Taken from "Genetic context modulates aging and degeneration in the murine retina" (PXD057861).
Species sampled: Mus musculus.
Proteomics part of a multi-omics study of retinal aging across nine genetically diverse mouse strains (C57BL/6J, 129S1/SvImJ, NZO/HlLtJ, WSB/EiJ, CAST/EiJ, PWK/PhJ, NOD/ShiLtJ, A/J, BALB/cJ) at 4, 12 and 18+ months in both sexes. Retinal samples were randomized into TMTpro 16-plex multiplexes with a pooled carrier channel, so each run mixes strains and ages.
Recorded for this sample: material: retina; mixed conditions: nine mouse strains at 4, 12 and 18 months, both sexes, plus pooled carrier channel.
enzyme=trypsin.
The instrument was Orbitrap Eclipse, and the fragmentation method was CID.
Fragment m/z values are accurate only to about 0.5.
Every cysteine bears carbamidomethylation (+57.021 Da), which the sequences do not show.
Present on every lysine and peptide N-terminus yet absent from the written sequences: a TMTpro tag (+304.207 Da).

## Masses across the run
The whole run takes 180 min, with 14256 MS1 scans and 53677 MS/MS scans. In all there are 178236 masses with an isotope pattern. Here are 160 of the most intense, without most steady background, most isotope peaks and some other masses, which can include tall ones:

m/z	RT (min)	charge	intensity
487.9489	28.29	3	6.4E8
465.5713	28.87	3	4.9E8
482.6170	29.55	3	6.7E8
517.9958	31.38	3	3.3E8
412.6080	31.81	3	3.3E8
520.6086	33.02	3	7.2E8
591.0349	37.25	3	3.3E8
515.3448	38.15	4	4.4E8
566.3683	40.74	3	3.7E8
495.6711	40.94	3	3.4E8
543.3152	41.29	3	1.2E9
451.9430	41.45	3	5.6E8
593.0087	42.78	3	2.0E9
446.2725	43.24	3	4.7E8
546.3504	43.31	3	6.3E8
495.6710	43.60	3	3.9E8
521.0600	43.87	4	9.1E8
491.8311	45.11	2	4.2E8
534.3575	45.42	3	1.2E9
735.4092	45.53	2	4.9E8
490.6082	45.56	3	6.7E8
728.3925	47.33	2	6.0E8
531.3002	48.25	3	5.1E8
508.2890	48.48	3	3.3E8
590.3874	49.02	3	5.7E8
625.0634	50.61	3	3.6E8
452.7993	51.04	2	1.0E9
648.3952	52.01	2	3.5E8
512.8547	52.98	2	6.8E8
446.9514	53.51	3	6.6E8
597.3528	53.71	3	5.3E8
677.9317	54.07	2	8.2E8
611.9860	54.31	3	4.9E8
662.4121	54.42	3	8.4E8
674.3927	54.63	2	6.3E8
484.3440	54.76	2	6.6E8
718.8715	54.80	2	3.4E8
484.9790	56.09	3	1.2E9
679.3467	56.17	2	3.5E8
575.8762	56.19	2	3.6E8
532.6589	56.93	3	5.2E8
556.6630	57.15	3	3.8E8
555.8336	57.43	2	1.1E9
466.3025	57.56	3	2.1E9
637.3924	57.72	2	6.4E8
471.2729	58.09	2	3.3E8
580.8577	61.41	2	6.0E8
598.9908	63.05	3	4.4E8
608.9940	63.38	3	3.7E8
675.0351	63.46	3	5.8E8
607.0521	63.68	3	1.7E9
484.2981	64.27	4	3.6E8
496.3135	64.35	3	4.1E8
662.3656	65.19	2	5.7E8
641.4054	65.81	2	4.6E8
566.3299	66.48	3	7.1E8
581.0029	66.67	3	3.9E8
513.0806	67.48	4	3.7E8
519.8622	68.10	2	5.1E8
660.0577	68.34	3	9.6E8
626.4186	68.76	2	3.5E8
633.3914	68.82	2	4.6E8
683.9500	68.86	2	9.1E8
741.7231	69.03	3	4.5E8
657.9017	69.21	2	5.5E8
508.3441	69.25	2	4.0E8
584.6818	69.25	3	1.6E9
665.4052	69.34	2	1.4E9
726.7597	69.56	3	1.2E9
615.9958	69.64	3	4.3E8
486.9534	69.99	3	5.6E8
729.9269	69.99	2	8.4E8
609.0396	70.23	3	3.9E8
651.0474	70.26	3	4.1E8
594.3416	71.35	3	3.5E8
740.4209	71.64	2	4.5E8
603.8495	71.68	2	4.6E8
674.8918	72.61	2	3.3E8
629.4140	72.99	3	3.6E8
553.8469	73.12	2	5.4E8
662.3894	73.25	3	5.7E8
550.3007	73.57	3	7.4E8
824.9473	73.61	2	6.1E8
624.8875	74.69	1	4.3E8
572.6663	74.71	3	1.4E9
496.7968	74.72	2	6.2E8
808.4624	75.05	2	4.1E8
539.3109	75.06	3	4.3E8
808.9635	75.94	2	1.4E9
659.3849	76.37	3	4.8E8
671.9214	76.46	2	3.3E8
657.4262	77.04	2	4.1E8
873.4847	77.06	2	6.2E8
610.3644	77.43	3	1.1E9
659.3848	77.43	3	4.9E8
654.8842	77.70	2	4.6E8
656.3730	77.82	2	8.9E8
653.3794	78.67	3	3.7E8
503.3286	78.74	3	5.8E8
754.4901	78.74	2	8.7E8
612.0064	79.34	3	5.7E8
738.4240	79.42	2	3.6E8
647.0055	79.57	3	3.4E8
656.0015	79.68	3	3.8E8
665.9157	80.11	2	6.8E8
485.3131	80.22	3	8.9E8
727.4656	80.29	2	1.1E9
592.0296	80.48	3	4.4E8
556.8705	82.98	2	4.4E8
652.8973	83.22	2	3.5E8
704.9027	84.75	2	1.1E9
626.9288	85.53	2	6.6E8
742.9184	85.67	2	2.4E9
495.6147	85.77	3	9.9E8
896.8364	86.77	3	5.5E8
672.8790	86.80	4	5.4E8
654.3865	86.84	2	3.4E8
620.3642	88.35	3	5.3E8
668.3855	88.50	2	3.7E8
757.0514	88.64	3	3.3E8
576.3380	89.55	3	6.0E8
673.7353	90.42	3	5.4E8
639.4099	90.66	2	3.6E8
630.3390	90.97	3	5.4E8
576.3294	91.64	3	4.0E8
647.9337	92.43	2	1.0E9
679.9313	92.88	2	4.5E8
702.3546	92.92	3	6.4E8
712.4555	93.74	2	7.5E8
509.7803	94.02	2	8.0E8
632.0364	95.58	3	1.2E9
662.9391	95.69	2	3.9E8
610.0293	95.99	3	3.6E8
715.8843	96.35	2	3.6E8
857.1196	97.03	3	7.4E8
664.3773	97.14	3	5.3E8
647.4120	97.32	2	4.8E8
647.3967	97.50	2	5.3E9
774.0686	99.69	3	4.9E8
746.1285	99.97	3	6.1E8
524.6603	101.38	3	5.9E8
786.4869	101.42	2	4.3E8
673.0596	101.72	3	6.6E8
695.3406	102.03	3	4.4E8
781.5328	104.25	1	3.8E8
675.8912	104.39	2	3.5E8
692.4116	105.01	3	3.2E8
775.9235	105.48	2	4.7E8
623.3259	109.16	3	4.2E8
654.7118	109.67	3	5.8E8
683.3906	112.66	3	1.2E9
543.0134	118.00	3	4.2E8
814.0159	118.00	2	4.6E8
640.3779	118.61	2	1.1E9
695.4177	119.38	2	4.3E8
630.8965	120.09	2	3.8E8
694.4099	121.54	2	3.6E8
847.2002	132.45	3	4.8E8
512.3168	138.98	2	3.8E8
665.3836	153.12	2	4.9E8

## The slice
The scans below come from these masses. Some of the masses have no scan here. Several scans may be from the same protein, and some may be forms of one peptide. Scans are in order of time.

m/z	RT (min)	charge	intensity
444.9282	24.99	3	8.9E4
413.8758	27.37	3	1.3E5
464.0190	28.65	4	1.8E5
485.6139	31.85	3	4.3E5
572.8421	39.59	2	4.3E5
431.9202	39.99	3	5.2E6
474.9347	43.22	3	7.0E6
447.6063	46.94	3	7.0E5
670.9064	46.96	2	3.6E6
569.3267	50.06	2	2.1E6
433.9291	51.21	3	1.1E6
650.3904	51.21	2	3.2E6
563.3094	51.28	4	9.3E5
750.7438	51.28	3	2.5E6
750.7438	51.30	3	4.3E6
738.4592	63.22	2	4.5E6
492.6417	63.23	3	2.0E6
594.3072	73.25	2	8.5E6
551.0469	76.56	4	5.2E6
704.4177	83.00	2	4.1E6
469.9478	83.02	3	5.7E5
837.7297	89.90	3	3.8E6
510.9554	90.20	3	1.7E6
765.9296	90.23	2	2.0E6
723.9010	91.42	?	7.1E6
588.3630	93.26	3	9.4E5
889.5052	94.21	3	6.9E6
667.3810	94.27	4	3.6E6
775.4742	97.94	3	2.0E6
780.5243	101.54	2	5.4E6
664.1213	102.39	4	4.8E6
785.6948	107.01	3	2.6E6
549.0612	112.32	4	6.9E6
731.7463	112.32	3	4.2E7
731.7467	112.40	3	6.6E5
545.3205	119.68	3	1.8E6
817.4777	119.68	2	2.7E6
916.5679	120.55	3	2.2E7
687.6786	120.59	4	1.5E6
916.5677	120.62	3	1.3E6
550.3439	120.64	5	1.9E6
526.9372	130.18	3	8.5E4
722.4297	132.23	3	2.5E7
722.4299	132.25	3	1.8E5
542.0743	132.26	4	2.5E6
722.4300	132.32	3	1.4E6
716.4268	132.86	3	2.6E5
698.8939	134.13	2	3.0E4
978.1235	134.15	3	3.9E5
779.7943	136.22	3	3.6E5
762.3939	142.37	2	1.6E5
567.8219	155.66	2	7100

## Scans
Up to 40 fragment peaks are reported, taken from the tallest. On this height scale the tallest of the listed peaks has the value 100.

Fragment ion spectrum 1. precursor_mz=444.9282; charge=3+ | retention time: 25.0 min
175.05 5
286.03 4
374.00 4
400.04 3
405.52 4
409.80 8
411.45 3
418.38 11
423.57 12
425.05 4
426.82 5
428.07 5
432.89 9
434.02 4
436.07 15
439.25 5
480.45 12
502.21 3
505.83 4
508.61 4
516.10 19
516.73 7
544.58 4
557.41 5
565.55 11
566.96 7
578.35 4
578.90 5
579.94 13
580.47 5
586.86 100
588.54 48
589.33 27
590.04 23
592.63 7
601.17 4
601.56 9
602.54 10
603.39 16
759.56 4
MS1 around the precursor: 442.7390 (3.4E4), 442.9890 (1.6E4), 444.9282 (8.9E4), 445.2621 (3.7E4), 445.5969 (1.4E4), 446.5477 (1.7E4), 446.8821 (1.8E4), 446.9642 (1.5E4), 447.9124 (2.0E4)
Peaks accounted for: 175.05: y1 | 418.38: b1 | 480.45: b6++ | 516.10: b7++ | 579.94: b8++ | 603.39: a3
Rank 1: LRGQEAAQR
Reliability: fairly high
Could also be: none
From: Nuclear mitotic apparatus protein 1 (Numa1, E9Q7G0)

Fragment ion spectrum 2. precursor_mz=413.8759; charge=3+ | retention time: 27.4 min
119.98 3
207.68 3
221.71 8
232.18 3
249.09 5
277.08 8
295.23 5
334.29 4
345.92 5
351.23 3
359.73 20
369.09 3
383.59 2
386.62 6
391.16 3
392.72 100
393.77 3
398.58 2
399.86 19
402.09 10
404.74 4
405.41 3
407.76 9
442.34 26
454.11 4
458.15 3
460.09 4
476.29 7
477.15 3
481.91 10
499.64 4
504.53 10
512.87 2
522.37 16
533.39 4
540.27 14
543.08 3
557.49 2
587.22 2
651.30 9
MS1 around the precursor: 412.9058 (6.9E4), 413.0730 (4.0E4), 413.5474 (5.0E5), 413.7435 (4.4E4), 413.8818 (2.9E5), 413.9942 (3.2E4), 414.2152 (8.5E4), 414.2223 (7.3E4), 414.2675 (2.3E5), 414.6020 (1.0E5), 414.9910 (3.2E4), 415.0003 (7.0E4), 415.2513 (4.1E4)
Peaks accounted for: 119.98: Imm-F | 359.73: b3++ | 399.86: y6++ | 442.34: b1 | 522.37: y4 | 533.39: b6++ | 651.30: y5
Rank 1: HFEEAM[Oxidation]R
Reliability: high
Could also be: none
From: Transitional endoplasmic reticulum ATPase (Vcp, Q01853)

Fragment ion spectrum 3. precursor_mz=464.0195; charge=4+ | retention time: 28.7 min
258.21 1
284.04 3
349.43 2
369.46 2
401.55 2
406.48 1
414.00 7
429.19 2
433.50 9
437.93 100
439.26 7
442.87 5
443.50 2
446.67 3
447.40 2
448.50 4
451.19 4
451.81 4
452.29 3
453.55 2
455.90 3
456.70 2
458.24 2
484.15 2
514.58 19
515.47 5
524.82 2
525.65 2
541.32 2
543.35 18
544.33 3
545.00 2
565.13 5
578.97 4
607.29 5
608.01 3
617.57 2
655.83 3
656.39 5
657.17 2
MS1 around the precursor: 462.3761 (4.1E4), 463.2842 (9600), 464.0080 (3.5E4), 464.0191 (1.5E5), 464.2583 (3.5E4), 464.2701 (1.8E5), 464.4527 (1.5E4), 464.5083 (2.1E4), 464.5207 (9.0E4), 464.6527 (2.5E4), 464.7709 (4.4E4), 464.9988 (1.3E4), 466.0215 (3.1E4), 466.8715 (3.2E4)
Peaks accounted for: 437.93: y9+++ | 514.58: y6++ | 543.35: b2 | 544.33: b2 M+1 | 578.97: y7++ | 655.83: y9++
Rank 1: THPGEPEKPPR
Reliability: high
Could also be: none
From: Myelin expression factor 2 (Myef2, Q8C854)

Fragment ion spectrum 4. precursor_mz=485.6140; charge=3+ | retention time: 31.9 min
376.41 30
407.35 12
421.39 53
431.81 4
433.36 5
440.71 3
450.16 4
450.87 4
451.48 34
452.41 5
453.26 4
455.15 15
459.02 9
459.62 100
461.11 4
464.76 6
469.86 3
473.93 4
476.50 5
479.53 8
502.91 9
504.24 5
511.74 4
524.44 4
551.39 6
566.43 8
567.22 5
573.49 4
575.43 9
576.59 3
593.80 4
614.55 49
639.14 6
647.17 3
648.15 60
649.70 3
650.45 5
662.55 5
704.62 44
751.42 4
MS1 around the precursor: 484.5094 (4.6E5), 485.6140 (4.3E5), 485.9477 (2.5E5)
Peaks accounted for: 376.41: y3++ | 421.39: b5++ | 451.48: y1 | 452.41: y1 M+1 | 502.91: b6++ or y6-H2O++ | 575.43: b3 | 576.59: b3 M+1 | 614.55: y2 | 704.62: b4 | 751.42: y3
Rank 1: QAAEHYK
Reliability: high
Could also be: none
From: Nuclear mitotic apparatus protein 1 (Numa1, E9Q7G0)

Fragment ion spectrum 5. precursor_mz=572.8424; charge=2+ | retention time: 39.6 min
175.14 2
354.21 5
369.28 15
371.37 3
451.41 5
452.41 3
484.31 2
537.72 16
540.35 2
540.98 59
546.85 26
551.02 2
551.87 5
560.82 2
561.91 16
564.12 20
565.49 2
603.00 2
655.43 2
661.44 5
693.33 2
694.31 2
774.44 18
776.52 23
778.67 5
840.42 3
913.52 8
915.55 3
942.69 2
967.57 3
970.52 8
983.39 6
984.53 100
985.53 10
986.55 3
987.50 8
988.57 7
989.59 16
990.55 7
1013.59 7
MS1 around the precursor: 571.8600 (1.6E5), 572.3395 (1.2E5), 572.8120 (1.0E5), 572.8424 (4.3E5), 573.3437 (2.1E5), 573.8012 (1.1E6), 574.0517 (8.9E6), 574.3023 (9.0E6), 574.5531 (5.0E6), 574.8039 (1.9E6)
Peaks accounted for: 175.14: y1 | 354.21: y3-NH3 | 371.37: y3 | 564.12: parent-H2O++ | 661.44: b4 | 774.44: b5 | 970.52: b7
Rank 1: GQGNLPVR
Reliability: high
Could also be: none
From: NEDD8-activating enzyme E1 regulatory subunit (Nae1, Q8VBW6)

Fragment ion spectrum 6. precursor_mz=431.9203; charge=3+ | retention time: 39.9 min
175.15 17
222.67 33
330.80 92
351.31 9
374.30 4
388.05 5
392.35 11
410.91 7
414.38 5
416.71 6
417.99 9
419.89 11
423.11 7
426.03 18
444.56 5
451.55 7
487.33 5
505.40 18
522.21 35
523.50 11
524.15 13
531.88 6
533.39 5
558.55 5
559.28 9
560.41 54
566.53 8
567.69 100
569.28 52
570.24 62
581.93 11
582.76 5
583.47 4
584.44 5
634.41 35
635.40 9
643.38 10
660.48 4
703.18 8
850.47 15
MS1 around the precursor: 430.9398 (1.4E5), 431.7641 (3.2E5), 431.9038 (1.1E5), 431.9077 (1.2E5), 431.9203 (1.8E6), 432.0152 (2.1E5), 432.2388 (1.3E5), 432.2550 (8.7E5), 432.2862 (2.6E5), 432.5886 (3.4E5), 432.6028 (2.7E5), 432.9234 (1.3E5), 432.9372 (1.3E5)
Peaks accounted for: 175.15: y1 | 222.67: y3++ | 330.80: y5++ | 392.35: b1 | 416.71: b5-H2O++ | 487.33: b2-H2O | 505.40: b2 | 560.41: b7++ | 634.41: b3 | 635.40: b3 M+1 | 643.38: y5-NH3 | 660.48: y5 | 850.47: b5
Rank 1: SIESEIRR
Reliability: high
Could also be: none
From: Transitional endoplasmic reticulum ATPase (Vcp, Q01853)

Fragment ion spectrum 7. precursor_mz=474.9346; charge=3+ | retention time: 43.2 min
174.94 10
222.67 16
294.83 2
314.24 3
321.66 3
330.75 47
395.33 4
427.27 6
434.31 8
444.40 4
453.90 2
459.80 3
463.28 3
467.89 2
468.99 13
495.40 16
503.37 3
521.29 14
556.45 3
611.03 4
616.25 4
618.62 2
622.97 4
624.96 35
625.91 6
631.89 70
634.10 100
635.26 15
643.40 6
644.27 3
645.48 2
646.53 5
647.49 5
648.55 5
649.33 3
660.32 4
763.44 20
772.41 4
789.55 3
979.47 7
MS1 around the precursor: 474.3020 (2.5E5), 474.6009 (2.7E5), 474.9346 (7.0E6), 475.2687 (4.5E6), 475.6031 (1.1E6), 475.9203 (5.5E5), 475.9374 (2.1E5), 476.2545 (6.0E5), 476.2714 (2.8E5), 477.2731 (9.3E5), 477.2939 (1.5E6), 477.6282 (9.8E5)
Against scan 6, the neutral mass is about 129.04 Da heavier. Shared peaks include that scan's y1, y3++ and y5. Moved by the same mass, divided by the ion's charge: scan 6's b1 to 521.29 (b2 here), b2 to 634.10 (b3 here), b3 to 763.44 (b4 here), b5 to 979.47 (b6 here), b7++ to 624.96 (b8++ here).
Peaks accounted for: 174.94: y1 | 222.67: y3++ | 314.24: y2-NH3 | 330.75: y5++ or y8+++ | 395.33: y6++ | 427.27: y3-NH3 | 434.31: b1 | 444.40: y3 | 468.99: parent-H2O+++ | 495.40: y8++ | 503.37: b2-H2O | 521.29: b2 | 624.96: b8++ | 634.10: b3 | 635.26: b3 M+1 | 660.32: y5 | 763.44: b4 | 772.41: y6-NH3 | 789.55: y6 | 979.47: b6
Rank 1: ESIESEIRR
Reliability: high
Could also be: none
From: Transitional endoplasmic reticulum ATPase (Vcp, Q01853)

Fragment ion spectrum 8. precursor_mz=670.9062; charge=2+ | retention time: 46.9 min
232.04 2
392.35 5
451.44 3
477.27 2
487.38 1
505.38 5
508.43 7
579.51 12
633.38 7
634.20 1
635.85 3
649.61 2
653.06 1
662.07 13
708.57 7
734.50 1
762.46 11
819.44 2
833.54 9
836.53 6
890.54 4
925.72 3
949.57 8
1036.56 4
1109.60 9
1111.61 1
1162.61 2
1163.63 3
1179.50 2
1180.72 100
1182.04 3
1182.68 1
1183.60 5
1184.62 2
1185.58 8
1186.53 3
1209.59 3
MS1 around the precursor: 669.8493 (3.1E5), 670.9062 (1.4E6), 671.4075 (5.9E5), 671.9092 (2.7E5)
Peaks accounted for: 392.35: b1 | 451.44: y1 | 487.38: b2-H2O | 505.38: b2 | 508.43: y2 | 579.51: y3 | 633.38: b3 | 634.20: b3 M+1 | 662.07: parent-H2O++ | 708.57: y4 | 762.46: b4 | 819.44: y5-NH3 | 833.54: b5 | 836.53: y5 | 890.54: b6 | 949.57: y6
Rank 1: SLQEAGK
Reliability: high
Could also be: none
From: Monocarboxylate transporter 1 (Slc16a1, P53986)

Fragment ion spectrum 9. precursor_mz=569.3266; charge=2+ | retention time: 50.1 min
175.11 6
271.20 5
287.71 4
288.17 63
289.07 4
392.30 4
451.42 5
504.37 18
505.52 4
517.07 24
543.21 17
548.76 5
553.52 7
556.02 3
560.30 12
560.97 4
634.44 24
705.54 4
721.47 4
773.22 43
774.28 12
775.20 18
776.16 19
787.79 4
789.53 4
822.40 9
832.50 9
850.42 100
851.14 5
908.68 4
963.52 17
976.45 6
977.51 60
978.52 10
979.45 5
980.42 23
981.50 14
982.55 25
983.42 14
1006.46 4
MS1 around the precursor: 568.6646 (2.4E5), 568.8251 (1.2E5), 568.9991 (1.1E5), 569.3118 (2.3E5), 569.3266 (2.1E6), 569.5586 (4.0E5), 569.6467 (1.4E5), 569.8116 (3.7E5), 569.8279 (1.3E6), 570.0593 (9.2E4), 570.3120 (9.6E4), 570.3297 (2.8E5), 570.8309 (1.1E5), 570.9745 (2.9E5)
Relative to scan 6, this peptide measures about 156.10 Da lighter. The peaks in common include that scan's b1, b3, b5 and y1. Moved by the same mass: that scan's y5 to 504.37 (y4 here).
Peaks accounted for: 175.11: y1 | 271.20: y2-NH3 | 288.17: y2 | 392.30: b1 | 504.37: y4 | 505.52: y4 M+1 | 560.30: parent-H2O++ | 634.44: b3 | 721.47: b4 | 822.40: a5 | 832.50: b5-H2O | 850.42: b5 | 963.52: b6
Rank 1: SIESEIR
Reliability: high
Could also be: none
From: Transitional endoplasmic reticulum ATPase (Vcp, Q01853) (or a close relative)

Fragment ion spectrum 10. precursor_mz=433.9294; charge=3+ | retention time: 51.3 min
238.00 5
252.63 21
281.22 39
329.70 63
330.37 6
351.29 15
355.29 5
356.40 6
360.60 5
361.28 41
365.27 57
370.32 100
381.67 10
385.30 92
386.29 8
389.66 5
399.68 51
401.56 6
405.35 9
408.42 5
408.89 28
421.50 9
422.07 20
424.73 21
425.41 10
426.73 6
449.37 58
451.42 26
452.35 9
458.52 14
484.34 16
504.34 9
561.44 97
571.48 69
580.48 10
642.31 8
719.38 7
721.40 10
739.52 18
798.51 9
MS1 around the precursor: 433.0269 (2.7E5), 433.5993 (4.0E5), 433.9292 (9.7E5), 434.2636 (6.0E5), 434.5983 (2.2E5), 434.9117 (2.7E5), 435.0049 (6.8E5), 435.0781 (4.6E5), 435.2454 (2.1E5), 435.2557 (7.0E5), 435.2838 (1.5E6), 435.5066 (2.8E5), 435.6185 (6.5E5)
Peaks accounted for: 356.40: b5-H2O++ | 365.27: b5++ | 370.32: y7++ | 385.30: y3 | 386.29: y3 M+1 | 405.35: a1 | 408.89: b6++ | 425.41: y9-H2O++ | 449.37: b7-H2O++ | 458.52: b7++ | 484.34: y4 | 504.34: b2 | 561.44: b3 | 571.48: y5 | 642.31: y6 | 739.52: y7 | 798.51: b6-H2O
Rank 1: QAGPASVPLR
Reliability: high
Could also be: none
From: Protein disulfide-isomerase A3 (Pdia3, P27773)

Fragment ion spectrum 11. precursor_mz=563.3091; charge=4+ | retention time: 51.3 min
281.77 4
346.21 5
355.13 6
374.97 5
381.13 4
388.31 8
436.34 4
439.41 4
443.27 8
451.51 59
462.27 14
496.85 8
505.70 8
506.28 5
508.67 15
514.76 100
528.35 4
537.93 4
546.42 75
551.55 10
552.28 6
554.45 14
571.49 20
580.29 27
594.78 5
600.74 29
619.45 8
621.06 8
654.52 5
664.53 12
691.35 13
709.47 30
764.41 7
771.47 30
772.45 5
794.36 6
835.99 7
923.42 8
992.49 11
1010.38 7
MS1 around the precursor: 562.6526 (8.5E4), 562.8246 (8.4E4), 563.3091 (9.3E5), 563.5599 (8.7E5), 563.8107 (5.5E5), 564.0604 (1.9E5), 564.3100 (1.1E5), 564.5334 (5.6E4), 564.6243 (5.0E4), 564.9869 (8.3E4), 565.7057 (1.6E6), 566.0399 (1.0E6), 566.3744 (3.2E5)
Peaks accounted for: 436.34: b1 | 451.51: y1 | 462.27: b5++ | 496.85: b6-H2O++ | 505.70: b6++ | 546.42: b7-H2O++ | 571.49: y4++ | 580.29: y2 | 621.06: y5++ | 664.53: y6++ | 691.35: y3-H2O | 709.47: y3 | 771.47: b8++ | 794.36: b4 | 835.99: b9++ | 923.42: b5 | 992.49: b6-H2O | 1010.38: b6
Rank 1: MENDESVKEEK
Reliability: high
Could also be: none
From: Myelin expression factor 2 (Myef2, Q8C854)

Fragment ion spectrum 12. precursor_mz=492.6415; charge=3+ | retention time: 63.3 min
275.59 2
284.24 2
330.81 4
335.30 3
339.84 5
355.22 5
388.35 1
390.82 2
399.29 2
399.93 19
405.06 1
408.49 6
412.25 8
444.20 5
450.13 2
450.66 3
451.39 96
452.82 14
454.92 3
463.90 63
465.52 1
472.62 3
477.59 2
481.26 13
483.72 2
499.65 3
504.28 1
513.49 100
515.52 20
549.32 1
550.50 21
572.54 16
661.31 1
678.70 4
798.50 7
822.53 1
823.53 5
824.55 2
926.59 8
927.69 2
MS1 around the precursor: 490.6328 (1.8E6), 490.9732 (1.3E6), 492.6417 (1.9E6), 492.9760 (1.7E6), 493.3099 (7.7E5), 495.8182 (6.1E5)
Peaks accounted for: 335.30: b4++ | 339.84: y3++ | 399.93: b5++ | 451.39: y1 | 452.82: y5++ | 454.92: b6-H2O++ | 463.90: b6++ | 481.26: y6++ | 513.49: b7++ | 515.52: b2 | 550.50: y2 | 572.54: b3 | 678.70: y3 | 798.50: b5 | 926.59: b6 | 927.69: b6 M+1
Rank 1: PIGPEQVK
Reliability: high
Could also be: none
From: Monocarboxylate transporter 1 (Slc16a1, P53986)

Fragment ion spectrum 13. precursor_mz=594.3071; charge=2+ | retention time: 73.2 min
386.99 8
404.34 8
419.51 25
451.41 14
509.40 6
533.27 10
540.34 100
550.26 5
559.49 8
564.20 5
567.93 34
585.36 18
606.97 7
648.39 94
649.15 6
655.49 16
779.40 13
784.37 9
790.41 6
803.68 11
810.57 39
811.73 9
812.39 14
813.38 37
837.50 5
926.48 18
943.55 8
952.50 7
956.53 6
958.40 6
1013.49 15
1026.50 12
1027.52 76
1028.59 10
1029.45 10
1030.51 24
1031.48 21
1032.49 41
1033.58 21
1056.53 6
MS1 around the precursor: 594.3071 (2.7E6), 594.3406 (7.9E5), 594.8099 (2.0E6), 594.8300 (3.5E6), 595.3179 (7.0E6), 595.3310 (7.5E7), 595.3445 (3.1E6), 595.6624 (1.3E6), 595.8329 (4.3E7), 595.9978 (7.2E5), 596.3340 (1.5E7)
Peaks accounted for: 404.34: b1 | 533.27: b2 | 540.34: y4 | 585.36: parent-H2O++ | 648.39: b3 | 655.49: y5 | 779.40: b4 | 784.37: y6 | 926.48: b5 | 1013.49: b6
Rank 1: VEDMFSR
Reliability: high
Could also be: none
From: ELAV-like protein 1 (Elavl1, P70372)

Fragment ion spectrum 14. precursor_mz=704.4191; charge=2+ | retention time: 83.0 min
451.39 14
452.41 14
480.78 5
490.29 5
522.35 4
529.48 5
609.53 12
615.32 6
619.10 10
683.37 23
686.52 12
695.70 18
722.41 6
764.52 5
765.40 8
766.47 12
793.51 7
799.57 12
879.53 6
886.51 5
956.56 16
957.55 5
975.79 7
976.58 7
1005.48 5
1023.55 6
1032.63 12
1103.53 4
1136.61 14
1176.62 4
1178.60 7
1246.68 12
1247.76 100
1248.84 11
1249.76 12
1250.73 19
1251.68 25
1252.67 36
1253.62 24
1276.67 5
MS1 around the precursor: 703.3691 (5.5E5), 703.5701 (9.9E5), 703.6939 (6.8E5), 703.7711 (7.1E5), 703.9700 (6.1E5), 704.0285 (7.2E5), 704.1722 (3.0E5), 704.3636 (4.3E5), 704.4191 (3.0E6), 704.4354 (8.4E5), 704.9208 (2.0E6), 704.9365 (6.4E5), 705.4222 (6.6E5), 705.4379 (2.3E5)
Peaks accounted for: 490.29: b2 | 529.48: y5 | 695.70: parent-H2O++ | 766.47: b4 | 879.53: b5 | 1005.48: b7-H2O | 1023.55: b7 | 1032.63: y9 | 1136.61: b8
Rank 1: ANLYISGLPR
Reliability: fairly high
Could also be: none
From: ELAV-like protein 1 (Elavl1, P70372)

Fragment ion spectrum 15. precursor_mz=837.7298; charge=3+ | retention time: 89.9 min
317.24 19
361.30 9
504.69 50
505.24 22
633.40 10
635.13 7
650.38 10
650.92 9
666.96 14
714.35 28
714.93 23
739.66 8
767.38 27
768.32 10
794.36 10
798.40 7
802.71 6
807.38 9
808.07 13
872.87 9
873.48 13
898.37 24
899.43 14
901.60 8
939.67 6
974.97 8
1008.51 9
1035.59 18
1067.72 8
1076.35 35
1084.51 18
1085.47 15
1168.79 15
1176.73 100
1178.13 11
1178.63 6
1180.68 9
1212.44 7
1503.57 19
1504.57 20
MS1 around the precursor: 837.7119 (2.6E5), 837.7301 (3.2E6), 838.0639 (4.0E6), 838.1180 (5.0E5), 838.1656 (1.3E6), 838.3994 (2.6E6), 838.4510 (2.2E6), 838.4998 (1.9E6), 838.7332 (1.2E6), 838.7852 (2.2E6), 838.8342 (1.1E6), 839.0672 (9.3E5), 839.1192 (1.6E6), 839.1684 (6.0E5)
Peaks accounted for: 317.24: b3++ | 361.30: y3 | 504.69: b6++ | 633.40: b3 | 650.38: b8++ | 714.35: b9++ | 767.38: y7 | 768.32: y7 M+1 | 798.40: b10-H2O++ | 807.38: b10++ | 872.87: b11++ | 898.37: y8 | 899.43: y8 M+1 | 901.60: b12++ | 974.97: b13++ | 1008.51: b6 | 1076.35: b15++ | 1084.51: y9 | 1085.47: y9 M+1 | 1168.79: b17++ | 1212.44: y10 | 1503.57: y12 | 1504.57: y12 M+1
Rank 1: RGDYPDYQQWMGFSDSVR
Reliability: high
Could also be: none
From: Gamma-crystallin F (Crygf, Q9CXV3) (or a close relative)

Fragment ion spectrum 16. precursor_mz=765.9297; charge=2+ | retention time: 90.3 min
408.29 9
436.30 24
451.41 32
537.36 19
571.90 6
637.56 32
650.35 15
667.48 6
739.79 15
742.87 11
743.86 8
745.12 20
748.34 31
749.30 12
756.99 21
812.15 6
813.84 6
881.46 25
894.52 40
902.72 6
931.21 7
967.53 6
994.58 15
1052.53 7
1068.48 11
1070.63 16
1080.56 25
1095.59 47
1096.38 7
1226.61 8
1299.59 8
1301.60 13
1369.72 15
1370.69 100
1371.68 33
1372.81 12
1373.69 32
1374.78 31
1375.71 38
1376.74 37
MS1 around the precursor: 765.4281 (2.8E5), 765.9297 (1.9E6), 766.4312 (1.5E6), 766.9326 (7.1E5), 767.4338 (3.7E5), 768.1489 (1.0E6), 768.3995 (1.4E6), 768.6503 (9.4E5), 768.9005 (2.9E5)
Peaks accounted for: 408.29: a1 | 436.30: b1 | 451.41: y1 | 537.36: b2 | 637.56: y2 | 650.35: b3 | 756.99: parent-H2O++ | 881.46: y4 | 894.52: b5 | 994.58: y5 | 1052.53: a6 | 1080.56: b6 | 1095.59: y6
Rank 1: MTLDEWK
Reliability: high
Could also be: none
From: SERPINE1 mRNA-binding protein 1 (Serbp1, Q9CY58) (or a close relative)

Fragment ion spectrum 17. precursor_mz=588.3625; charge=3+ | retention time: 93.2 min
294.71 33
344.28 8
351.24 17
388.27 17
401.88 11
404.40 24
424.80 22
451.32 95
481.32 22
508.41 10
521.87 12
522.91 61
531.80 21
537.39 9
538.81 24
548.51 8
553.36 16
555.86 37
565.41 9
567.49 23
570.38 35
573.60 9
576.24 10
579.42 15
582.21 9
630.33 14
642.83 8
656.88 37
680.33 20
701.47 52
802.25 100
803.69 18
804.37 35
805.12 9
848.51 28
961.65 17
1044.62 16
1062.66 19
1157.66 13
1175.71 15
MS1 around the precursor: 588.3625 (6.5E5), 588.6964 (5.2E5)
Peaks accounted for: 294.71: y2++ | 351.24: y3++ or b4++ | 401.88: y4++ | 404.40: b1 | 424.80: b5++ | 451.32: y1 | 481.32: b6++ | 522.91: b7-H2O++ or y6-H2O++ | 531.80: b7++ or y6++ | 567.49: y7++ | 570.38: y2-H2O | 579.42: b8-H2O++ | 630.33: b3 | 656.88: b9++ | 680.33: y9++ | 701.47: y3 or b4 | 848.51: b5 | 961.65: b6 | 1044.62: b7-H2O or y6-H2O | 1062.66: y6 or b7 | 1157.66: b8-H2O | 1175.71: b8
Rank 1: VPEAFLTLHK
Reliability: high
Could also be: none
From: Alpha-ketoglutarate-dependent dioxygenase FTO (Fto, Q8BGW1)

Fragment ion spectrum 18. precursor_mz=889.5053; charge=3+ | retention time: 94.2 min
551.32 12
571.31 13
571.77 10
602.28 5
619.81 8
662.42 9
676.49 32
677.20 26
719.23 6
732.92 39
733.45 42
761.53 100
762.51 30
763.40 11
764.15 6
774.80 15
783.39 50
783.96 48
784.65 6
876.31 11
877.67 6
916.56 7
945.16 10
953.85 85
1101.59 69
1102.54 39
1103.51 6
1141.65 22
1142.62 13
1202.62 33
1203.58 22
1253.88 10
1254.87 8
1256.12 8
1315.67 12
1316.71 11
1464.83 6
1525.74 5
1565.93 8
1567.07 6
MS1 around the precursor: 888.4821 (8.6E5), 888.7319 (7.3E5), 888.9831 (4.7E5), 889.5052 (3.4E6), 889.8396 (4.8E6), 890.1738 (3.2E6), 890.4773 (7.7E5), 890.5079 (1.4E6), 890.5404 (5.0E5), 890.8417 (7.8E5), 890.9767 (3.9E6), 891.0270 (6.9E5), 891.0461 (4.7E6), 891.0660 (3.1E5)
Peaks accounted for: 551.32: y10++ | 571.31: b8++ | 602.28: y11++ | 619.81: b9++ | 676.49: b10++ | 732.92: b11++ | 761.53: y7 | 762.51: y7 M+1 | 774.80: b12-H2O++ or b12-NH3++ | 783.39: b12++ | 876.31: y8 or y16++ | 916.56: b6 | 953.85: b15++ | 1101.59: y10 | 1102.54: y10 M+1 | 1141.65: b8 | 1142.62: b8 M+1 | 1202.62: y11 | 1203.58: y11 M+1 | 1315.67: y12 | 1316.71: y12 M+1 | 1464.83: b11 | 1525.74: y14 | 1565.93: b12 | 1567.07: b12 M+1
Rank 1: RPGTLSPQPLLTPQDPAALSFR
Reliability: fairly high
Could also be: none
From: Purkinje cell protein 2 (Pcp2, P12660)

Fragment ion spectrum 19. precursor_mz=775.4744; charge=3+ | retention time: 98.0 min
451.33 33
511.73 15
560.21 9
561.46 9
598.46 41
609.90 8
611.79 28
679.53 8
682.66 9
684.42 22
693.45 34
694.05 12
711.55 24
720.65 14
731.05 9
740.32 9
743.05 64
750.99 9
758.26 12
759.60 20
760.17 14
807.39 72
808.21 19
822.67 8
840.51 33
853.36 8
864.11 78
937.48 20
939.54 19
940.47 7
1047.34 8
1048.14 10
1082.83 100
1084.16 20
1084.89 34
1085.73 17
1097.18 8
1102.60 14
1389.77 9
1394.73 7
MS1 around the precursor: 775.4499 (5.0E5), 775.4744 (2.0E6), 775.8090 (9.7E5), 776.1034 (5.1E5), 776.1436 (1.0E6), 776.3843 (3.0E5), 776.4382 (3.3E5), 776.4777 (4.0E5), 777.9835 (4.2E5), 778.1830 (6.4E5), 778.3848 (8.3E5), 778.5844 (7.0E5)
Peaks accounted for: 451.33: y1 | 511.73: b4++ | 561.46: b5++ | 598.46: y2 | 611.79: b6++ | 684.42: b7-H2O++ | 693.45: b7++ or y3-H2O | 711.55: y3 | 743.05: b8++ | 807.39: b9++ | 840.51: y4 | 864.11: b10++ | 937.48: b11++ | 939.54: y5 | 940.47: y5 M+1 | 1102.60: y6
Rank 1: KVGEVTYVELFK
Reliability: high
Could also be: none
From: Myelin expression factor 2 (Myef2, Q8C854)

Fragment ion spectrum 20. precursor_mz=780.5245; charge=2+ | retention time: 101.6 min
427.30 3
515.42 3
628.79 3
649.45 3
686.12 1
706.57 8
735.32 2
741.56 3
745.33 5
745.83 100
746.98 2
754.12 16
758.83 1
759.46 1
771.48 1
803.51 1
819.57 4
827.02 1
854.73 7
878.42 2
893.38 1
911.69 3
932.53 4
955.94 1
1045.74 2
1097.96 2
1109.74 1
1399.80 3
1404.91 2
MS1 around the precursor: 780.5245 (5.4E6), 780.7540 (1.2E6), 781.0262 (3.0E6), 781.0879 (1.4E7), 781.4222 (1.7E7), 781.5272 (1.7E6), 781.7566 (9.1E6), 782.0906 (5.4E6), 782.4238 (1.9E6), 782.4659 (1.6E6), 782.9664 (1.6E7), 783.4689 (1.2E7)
Peaks accounted for: 515.42: b2 | 649.45: y3 | 706.57: y4 | 741.56: b4 | 819.57: y5 | 854.73: b5 | 911.69: b6 | 932.53: y6 | 1045.74: y7 | 1109.74: b8
Rank 1: PIIILGPTK
Reliability: high
Could also be: none
From: Disks large homolog 4 (Dlg4, Q62108)

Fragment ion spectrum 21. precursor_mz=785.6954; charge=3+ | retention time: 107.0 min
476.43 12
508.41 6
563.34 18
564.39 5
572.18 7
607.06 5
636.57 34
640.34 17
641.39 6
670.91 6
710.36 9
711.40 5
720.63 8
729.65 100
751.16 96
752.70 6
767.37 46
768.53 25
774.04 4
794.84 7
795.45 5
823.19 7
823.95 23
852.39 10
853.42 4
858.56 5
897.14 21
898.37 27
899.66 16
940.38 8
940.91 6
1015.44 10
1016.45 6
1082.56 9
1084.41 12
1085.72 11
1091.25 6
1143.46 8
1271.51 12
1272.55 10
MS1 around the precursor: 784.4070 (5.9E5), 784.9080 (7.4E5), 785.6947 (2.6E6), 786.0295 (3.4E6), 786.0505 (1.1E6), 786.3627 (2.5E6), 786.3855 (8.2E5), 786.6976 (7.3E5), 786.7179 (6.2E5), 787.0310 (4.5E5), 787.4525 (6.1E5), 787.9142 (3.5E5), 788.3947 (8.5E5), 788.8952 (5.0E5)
Compared with scan 15, the neutral mass is about 156.10 Da lighter. Recurring here: scan 15's y7, y8 and y9. Moved by the same mass, divided by the ion's charge: that scan's b6 to 852.39 (b5 here), b9++ to 636.57 (b8++ here), b10++ to 729.65 (b9++ here), b11++ to 794.84 (b10++ here), b13++ to 897.14 (b12++ here).
Peaks accounted for: 476.43: y4 | 563.34: y5 | 564.39: y5 M+1 | 607.06: y10++ | 636.57: b8++ | 640.34: b3 | 641.39: b3 M+1 | 670.91: y11++ | 710.36: y6 | 711.40: y6 M+1 | 729.65: b9++ | 767.37: y7 | 768.53: y7 M+1 | 794.84: b10++ | 852.39: b5 | 853.42: b5 M+1 | 858.56: y14++ | 897.14: b12++ | 898.37: y8 | 940.91: b13++ | 1015.44: b6 | 1016.45: b6 M+1 | 1084.41: y9 | 1091.25: b16++ | 1143.46: b7 | 1271.51: b8 | 1272.55: b8 M+1
Rank 1: GDYPDYQQWMGFSDSVR
Reliability: high
Could also be: none
From: Gamma-crystallin F (Crygf, Q9CXV3) (or a close relative)

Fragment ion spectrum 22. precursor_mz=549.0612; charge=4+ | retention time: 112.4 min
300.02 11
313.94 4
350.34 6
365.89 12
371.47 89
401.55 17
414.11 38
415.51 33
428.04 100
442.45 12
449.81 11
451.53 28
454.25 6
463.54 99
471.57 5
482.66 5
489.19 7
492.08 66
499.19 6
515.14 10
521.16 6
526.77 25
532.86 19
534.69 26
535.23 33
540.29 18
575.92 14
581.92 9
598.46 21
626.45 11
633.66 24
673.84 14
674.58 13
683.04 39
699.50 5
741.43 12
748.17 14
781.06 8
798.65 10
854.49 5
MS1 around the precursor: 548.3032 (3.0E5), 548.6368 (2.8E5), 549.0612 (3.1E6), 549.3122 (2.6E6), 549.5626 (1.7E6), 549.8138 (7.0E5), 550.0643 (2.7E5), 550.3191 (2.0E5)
Peaks accounted for: 300.02: y2++ | 350.34: y3++ | 451.53: y1 | 489.19: b6++ | 598.46: y2 | 633.66: b3 | 683.04: y8++ | 699.50: y3 | 748.17: b10++ | 781.06: y10++ | 798.65: b11++
Rank 1: TLNPVFNEQFTFK
Reliability: fairly high
Could also be: none
From: Synaptotagmin-1 (Syt1, P46096)

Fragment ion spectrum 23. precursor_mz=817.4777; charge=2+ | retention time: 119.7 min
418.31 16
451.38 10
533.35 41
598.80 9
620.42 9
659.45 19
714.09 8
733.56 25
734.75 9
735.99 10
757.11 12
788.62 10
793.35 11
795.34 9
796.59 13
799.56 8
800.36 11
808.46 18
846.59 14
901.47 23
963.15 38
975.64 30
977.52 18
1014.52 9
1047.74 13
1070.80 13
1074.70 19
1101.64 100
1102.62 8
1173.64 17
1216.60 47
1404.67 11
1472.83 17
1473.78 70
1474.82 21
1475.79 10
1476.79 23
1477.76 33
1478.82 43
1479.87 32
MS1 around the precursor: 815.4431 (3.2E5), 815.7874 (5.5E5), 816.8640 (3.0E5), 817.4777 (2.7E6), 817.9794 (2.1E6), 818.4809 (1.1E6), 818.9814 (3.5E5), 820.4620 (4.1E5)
Peaks accounted for: 418.31: b1 | 451.38: y8++ | 533.35: b2 | 620.42: b3 | 659.45: y6 | 733.56: b4 | 734.75: b4 M+1 | 808.46: parent-H2O++ | 846.59: b5 | 901.47: y8 | 975.64: b6 | 1014.52: y9 | 1074.70: b7 | 1101.64: y10 | 1102.62: y10 M+1 | 1173.64: b8 | 1216.60: y11
Rank 1: IDSILEVVQTGR
Reliability: high
Could also be: none
From: Protein PALS2 (Pals2, Q9JLB0)

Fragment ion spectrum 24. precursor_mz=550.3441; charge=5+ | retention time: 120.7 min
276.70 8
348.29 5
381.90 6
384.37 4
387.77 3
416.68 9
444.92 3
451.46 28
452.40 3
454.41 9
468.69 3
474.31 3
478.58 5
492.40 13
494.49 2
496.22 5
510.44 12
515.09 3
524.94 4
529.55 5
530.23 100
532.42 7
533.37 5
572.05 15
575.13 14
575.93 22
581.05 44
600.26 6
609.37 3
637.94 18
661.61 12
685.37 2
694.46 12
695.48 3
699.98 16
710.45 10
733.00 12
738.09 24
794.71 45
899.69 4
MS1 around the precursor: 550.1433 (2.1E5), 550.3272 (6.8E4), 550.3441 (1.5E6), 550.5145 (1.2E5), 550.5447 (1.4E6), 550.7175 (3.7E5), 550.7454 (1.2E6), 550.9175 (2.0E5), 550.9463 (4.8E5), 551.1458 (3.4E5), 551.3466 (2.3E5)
Peaks accounted for: 276.70: y2++ | 451.46: y1 | 452.40: y1 M+1 | 532.42: y7++ | 575.93: b6++ | 581.05: y8++ | 694.46: y10++ | 738.09: b9++ | 794.71: b10++ | 899.69: b12++
Rank 1: KEGGLGPLNIPLLADVTK
Reliability: fairly high
Could also be: none
From: Peroxiredoxin-2 (Prdx2, Q61171)

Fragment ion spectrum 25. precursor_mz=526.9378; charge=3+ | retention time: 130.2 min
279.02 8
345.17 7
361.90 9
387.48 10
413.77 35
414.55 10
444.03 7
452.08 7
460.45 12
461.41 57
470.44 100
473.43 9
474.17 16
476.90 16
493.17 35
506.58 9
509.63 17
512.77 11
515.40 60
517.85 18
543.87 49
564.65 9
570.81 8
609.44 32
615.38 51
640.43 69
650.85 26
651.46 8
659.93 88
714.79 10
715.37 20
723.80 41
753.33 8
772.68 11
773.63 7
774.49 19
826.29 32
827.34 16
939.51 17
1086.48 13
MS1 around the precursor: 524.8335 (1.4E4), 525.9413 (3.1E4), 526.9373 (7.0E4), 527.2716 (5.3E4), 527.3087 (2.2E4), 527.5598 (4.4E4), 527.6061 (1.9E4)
Peaks accounted for: 345.17: y3-NH3 | 361.90: y3 | 452.08: b1 | 461.41: b5-H2O++ | 470.44: b5++ | 493.17: y4 | 543.87: b6++ | 609.44: b7++ | 615.38: b2 | 640.43: y5 | 650.85: b8-H2O++ | 659.93: b8++ | 714.79: b9-H2O++ | 723.80: b9++ | 753.33: y6 | 826.29: b4 | 827.34: b4 M+1 | 939.51: b5 | 1086.48: b6
Rank 1: FYPNLFMTQN
Reliability: high
Could also be: none
From: Vacuolar protein-sorting-associated protein 36 (Vps36, Q91XD6)

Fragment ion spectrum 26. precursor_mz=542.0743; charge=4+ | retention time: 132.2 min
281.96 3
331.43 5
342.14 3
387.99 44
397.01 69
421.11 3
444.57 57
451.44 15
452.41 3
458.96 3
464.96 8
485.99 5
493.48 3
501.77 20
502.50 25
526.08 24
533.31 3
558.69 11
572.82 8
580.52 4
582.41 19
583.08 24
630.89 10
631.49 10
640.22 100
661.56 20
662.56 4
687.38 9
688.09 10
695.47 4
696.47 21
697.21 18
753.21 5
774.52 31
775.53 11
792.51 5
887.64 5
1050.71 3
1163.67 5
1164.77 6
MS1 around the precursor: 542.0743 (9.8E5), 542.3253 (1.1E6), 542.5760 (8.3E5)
Peaks accounted for: 387.99: b4++ | 397.01: y4++ | 444.57: b5++ | 451.44: y1 | 452.41: y1 M+1 | 501.77: y6++ | 526.08: b6++ | 533.31: b2 | 558.69: y7++ | 580.52: y2 | 582.41: b7++ | 630.89: b8++ or y8-H2O++ | 640.22: y8++ | 661.56: b3 | 662.56: b3 M+1 | 687.38: b9++ or y9-H2O++ | 695.47: y3 | 696.47: y9++ | 753.21: y10++ | 774.52: b4 | 775.53: b4 M+1 | 792.51: y4 | 1050.71: b6 | 1163.67: b7
Rank 1: LDQLIYIPLPDEK
Reliability: high
Could also be: none
From: Transitional endoplasmic reticulum ATPase (Vcp, Q01853)

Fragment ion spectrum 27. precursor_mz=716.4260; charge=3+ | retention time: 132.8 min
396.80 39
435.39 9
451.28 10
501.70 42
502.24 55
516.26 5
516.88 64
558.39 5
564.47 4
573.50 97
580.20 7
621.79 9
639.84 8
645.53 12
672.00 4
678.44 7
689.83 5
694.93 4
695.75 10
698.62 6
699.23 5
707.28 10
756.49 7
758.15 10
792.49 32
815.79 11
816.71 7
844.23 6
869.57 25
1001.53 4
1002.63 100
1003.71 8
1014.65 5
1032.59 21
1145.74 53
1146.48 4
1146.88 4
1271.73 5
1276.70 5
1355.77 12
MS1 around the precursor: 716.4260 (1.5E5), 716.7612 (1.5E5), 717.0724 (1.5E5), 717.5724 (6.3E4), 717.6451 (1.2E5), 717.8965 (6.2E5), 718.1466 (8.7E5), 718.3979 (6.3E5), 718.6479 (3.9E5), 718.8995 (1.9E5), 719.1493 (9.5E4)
Relative to scan 26, the neutral mass is about 18.01 Da lighter. The peaks in common include scan 26's y1, y4, y4++, y6++, y7++ and y8++. Moved by the same mass, divided by the ion's charge: that scan's b4 to 756.49, b5++ to 435.39, b6 to 1032.59, b6++ to 516.88, b7 to 1145.74.
Peaks accounted for: 396.80: y4++ | 435.39: b5++ | 451.28: y1 | 502.24: y6++ | 516.88: b6++ | 558.39: y7++ | 564.47: b7-H2O++ | 573.50: b7++ | 621.79: b8++ | 639.84: y8++ | 756.49: b4 | 792.49: y4 | 869.57: b5 | 1002.63: y6 | 1003.71: y6 M+1 | 1014.65: b6-H2O | 1032.59: b6 | 1145.74: b7 | 1355.77: b9
Rank 1: LD[Dehydrated]QLIYIPLPDEK
Reliability: fairly high
Could also be: none
From: Transitional endoplasmic reticulum ATPase (Vcp, Q01853)

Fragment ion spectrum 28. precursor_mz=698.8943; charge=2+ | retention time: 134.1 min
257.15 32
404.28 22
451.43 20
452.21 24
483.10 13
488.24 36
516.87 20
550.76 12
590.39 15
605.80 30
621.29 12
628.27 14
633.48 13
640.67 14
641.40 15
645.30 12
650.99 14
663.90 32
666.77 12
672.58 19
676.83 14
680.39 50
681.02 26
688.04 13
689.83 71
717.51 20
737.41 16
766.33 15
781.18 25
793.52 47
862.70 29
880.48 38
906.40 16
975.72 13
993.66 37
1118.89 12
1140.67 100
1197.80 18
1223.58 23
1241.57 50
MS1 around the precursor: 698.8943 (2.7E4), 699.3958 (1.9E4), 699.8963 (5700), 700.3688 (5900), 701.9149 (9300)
Peaks accounted for: 257.15: y2 | 404.28: y3 | 452.21: b1 | 680.39: b3 | 689.83: parent-H2O++ | 717.51: y6 | 793.52: b4 | 880.48: b5 | 975.72: b6-H2O | 993.66: b6 | 1140.67: b7 | 1223.58: b8-H2O | 1241.57: b8
Rank 1: FLDLSLFTH
Reliability: high
Could also be: none
From: Monocarboxylate transporter 1 (Slc16a1, P53986)

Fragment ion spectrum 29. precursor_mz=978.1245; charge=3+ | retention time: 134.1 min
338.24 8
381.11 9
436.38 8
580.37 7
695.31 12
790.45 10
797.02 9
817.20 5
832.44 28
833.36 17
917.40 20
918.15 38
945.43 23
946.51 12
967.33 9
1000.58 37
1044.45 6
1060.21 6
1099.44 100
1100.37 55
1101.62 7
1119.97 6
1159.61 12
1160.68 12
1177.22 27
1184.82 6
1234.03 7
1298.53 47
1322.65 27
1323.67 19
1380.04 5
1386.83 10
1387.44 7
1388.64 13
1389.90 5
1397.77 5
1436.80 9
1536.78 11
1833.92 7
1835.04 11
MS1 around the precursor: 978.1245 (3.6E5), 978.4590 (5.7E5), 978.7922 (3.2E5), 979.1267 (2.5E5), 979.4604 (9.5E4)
Peaks accounted for: 338.24: y2 | 436.38: b1 | 695.31: y5 | 790.45: y19+++ | 797.02: b11-H2O++ | 832.44: y6 | 833.36: y6 M+1 | 917.40: y15++ | 945.43: y7 | 946.51: y7 M+1 | 967.33: y16++ | 1000.58: b5 | 1044.45: y8 | 1099.44: b6 | 1100.37: b6 M+1 | 1119.97: b16++ | 1159.61: y9 | 1177.22: b17++ | 1184.82: y19++ | 1234.03: b18++ | 1298.53: b19++ | 1322.65: y10 | 1323.67: y10 M+1 | 1380.04: b20++ | 1536.78: y12 | 1833.92: y15
Rank 1: MECCDVPAETLYDVLHDIEYR
Reliability: high
Could also be: none
From: START domain-containing protein 10 (Stard10, Q9JMD3)

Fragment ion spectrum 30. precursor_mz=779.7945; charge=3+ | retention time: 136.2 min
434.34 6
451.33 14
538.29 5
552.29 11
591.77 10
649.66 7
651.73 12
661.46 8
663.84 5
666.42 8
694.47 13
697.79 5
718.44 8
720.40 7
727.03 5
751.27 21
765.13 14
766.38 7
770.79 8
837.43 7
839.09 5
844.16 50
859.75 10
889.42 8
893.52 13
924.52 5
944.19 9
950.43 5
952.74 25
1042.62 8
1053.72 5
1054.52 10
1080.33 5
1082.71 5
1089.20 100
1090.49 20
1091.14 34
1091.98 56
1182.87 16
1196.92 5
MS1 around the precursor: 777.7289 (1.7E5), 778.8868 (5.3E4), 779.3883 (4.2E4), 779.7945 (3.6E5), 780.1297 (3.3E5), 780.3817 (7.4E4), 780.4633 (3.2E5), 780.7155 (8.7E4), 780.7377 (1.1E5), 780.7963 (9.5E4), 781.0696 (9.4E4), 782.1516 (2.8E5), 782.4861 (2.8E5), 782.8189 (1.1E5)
Peaks accounted for: none
Rank 1: not identified

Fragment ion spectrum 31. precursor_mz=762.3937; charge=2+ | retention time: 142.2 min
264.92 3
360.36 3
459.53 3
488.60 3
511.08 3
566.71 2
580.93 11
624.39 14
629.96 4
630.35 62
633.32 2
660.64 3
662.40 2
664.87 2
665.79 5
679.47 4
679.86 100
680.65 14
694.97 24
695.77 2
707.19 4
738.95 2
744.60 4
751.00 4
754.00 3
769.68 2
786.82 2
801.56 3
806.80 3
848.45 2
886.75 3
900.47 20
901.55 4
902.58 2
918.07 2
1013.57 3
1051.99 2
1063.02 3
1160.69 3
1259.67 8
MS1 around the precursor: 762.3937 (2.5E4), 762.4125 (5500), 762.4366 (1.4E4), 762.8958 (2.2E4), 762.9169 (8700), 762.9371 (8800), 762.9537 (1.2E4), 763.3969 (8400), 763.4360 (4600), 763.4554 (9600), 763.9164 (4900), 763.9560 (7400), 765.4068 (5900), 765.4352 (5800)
Peaks accounted for: 624.39: y5 | 900.47: b5 | 901.55: b5 M+1 | 1013.57: y8-H2O | 1160.69: b7 | 1259.67: b8
Rank 1: TSEFMPYVVF
Reliability: fairly high
Could also be: none
From: Protein PALS2 (Pals2, Q9JLB0)

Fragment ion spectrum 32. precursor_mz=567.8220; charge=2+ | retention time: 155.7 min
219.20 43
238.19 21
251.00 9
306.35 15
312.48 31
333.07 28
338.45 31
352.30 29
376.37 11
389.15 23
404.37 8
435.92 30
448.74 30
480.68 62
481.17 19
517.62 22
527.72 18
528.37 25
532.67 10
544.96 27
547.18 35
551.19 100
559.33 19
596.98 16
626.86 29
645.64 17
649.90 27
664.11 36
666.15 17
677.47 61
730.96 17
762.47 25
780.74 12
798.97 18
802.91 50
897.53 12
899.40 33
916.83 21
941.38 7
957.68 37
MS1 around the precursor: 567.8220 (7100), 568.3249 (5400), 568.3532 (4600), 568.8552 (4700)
Peaks accounted for: none
Rank 1: no reliable match

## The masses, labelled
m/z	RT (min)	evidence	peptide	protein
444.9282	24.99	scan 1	LRGQEAAQR	Numa1
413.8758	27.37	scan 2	HFEEAM[Oxidation]R	Vcp
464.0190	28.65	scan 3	THPGEPEKPPR	Myef2
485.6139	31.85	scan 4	QAAEHYK	Numa1
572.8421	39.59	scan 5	GQGNLPVR	Nae1
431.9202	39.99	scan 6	SIESEIRR	Vcp
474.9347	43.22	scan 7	ESIESEIRR	Vcp
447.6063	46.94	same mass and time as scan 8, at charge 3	SLQEAGK	Slc16a1
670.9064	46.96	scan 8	SLQEAGK	Slc16a1
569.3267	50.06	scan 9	SIESEIR	Vcp (or a close relative)
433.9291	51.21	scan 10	QAGPASVPLR	Pdia3
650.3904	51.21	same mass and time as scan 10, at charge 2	QAGPASVPLR	Pdia3
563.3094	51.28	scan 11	MENDESVKEEK	Myef2
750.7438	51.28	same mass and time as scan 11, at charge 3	MENDESVKEEK	Myef2
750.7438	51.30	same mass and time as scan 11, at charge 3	MENDESVKEEK	Myef2
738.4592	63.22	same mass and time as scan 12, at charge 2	PIGPEQVK	Slc16a1
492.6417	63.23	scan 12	PIGPEQVK	Slc16a1
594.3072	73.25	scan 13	VEDMFSR	Elavl1
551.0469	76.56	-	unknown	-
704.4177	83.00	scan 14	ANLYISGLPR	Elavl1
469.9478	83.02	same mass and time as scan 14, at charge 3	ANLYISGLPR	Elavl1
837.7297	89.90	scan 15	RGDYPDYQQWMGFSDSVR	Crygf (or a close relative)
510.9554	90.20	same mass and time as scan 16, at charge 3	MTLDEWK	Serbp1 (or a close relative)
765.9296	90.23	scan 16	MTLDEWK	Serbp1 (or a close relative)
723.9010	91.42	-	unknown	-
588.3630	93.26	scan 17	VPEAFLTLHK	Fto
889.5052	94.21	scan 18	RPGTLSPQPLLTPQDPAALSFR	Pcp2
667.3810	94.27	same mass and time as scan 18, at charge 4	RPGTLSPQPLLTPQDPAALSFR	Pcp2
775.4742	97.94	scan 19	KVGEVTYVELFK	Myef2
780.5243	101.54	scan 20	PIIILGPTK	Dlg4
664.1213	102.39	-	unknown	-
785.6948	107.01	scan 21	GDYPDYQQWMGFSDSVR	Crygf (or a close relative)
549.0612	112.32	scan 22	TLNPVFNEQFTFK	Syt1
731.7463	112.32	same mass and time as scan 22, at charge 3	TLNPVFNEQFTFK	Syt1
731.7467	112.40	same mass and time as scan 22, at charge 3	TLNPVFNEQFTFK	Syt1
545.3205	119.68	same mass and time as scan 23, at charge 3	IDSILEVVQTGR	Pals2
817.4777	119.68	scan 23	IDSILEVVQTGR	Pals2
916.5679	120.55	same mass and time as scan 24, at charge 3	KEGGLGPLNIPLLADVTK	Prdx2
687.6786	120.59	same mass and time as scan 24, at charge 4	KEGGLGPLNIPLLADVTK	Prdx2
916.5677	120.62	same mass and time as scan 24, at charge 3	KEGGLGPLNIPLLADVTK	Prdx2
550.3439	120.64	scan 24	KEGGLGPLNIPLLADVTK	Prdx2
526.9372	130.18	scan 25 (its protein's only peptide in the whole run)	FYPNLFMTQN	Vps36 (rests on one peptide)
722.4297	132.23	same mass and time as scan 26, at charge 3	LDQLIYIPLPDEK	Vcp
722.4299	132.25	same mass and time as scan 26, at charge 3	LDQLIYIPLPDEK	Vcp
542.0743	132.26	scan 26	LDQLIYIPLPDEK	Vcp
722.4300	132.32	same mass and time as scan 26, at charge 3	LDQLIYIPLPDEK	Vcp
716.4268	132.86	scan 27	LD[Dehydrated]QLIYIPLPDEK	Vcp
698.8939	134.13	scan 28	FLDLSLFTH	Slc16a1
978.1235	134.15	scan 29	MECCDVPAETLYDVLHDIEYR	Stard10
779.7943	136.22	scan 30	unknown	-
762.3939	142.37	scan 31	TSEFMPYVVF	Pals2
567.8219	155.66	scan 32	unknown	-

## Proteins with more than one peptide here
- Scans 1 and 4: 2 peptides of Nuclear mitotic apparatus protein 1 (Numa1, E9Q7G0). These scans cover residues 1056-1064 and 1587-1593 of its 2094 residues.
- Scans 2, 6, 7, 9, 26 and 27: 5 peptides of Transitional endoplasmic reticulum ATPase (Vcp, Q01853). These scans cover residues 639-651, 701-709 and 735-741 of its 806 residues. 1 of the peptides could also come from a close relative.
- Scans 3, 11 and 19: 3 peptides of Myelin expression factor 2 (Myef2, Q8C854). These scans cover residues 27-37, 45-55 and 114-125 of its 591 residues.
- Scans 8, 12 and 28: 3 peptides of Monocarboxylate transporter 1 (Slc16a1, P53986). These scans cover residues 197-204, 213-219 and 245-253 of its 493 residues.
- Scans 13 and 14: 2 peptides of ELAV-like protein 1 (Elavl1, P70372). These scans cover residues 106-115 and 122-128 of its 326 residues.
- Scans 15 and 21: 2 peptides of Gamma-crystallin F (Crygf, Q9CXV3). These scans cover residues 60-77 of its 174 residues. Each could also come from a close relative.
- Scans 23 and 31: 2 peptides of Protein PALS2 (Pals2, Q9JLB0). These scans cover residues 432-443 and 459-468 of its 553 residues.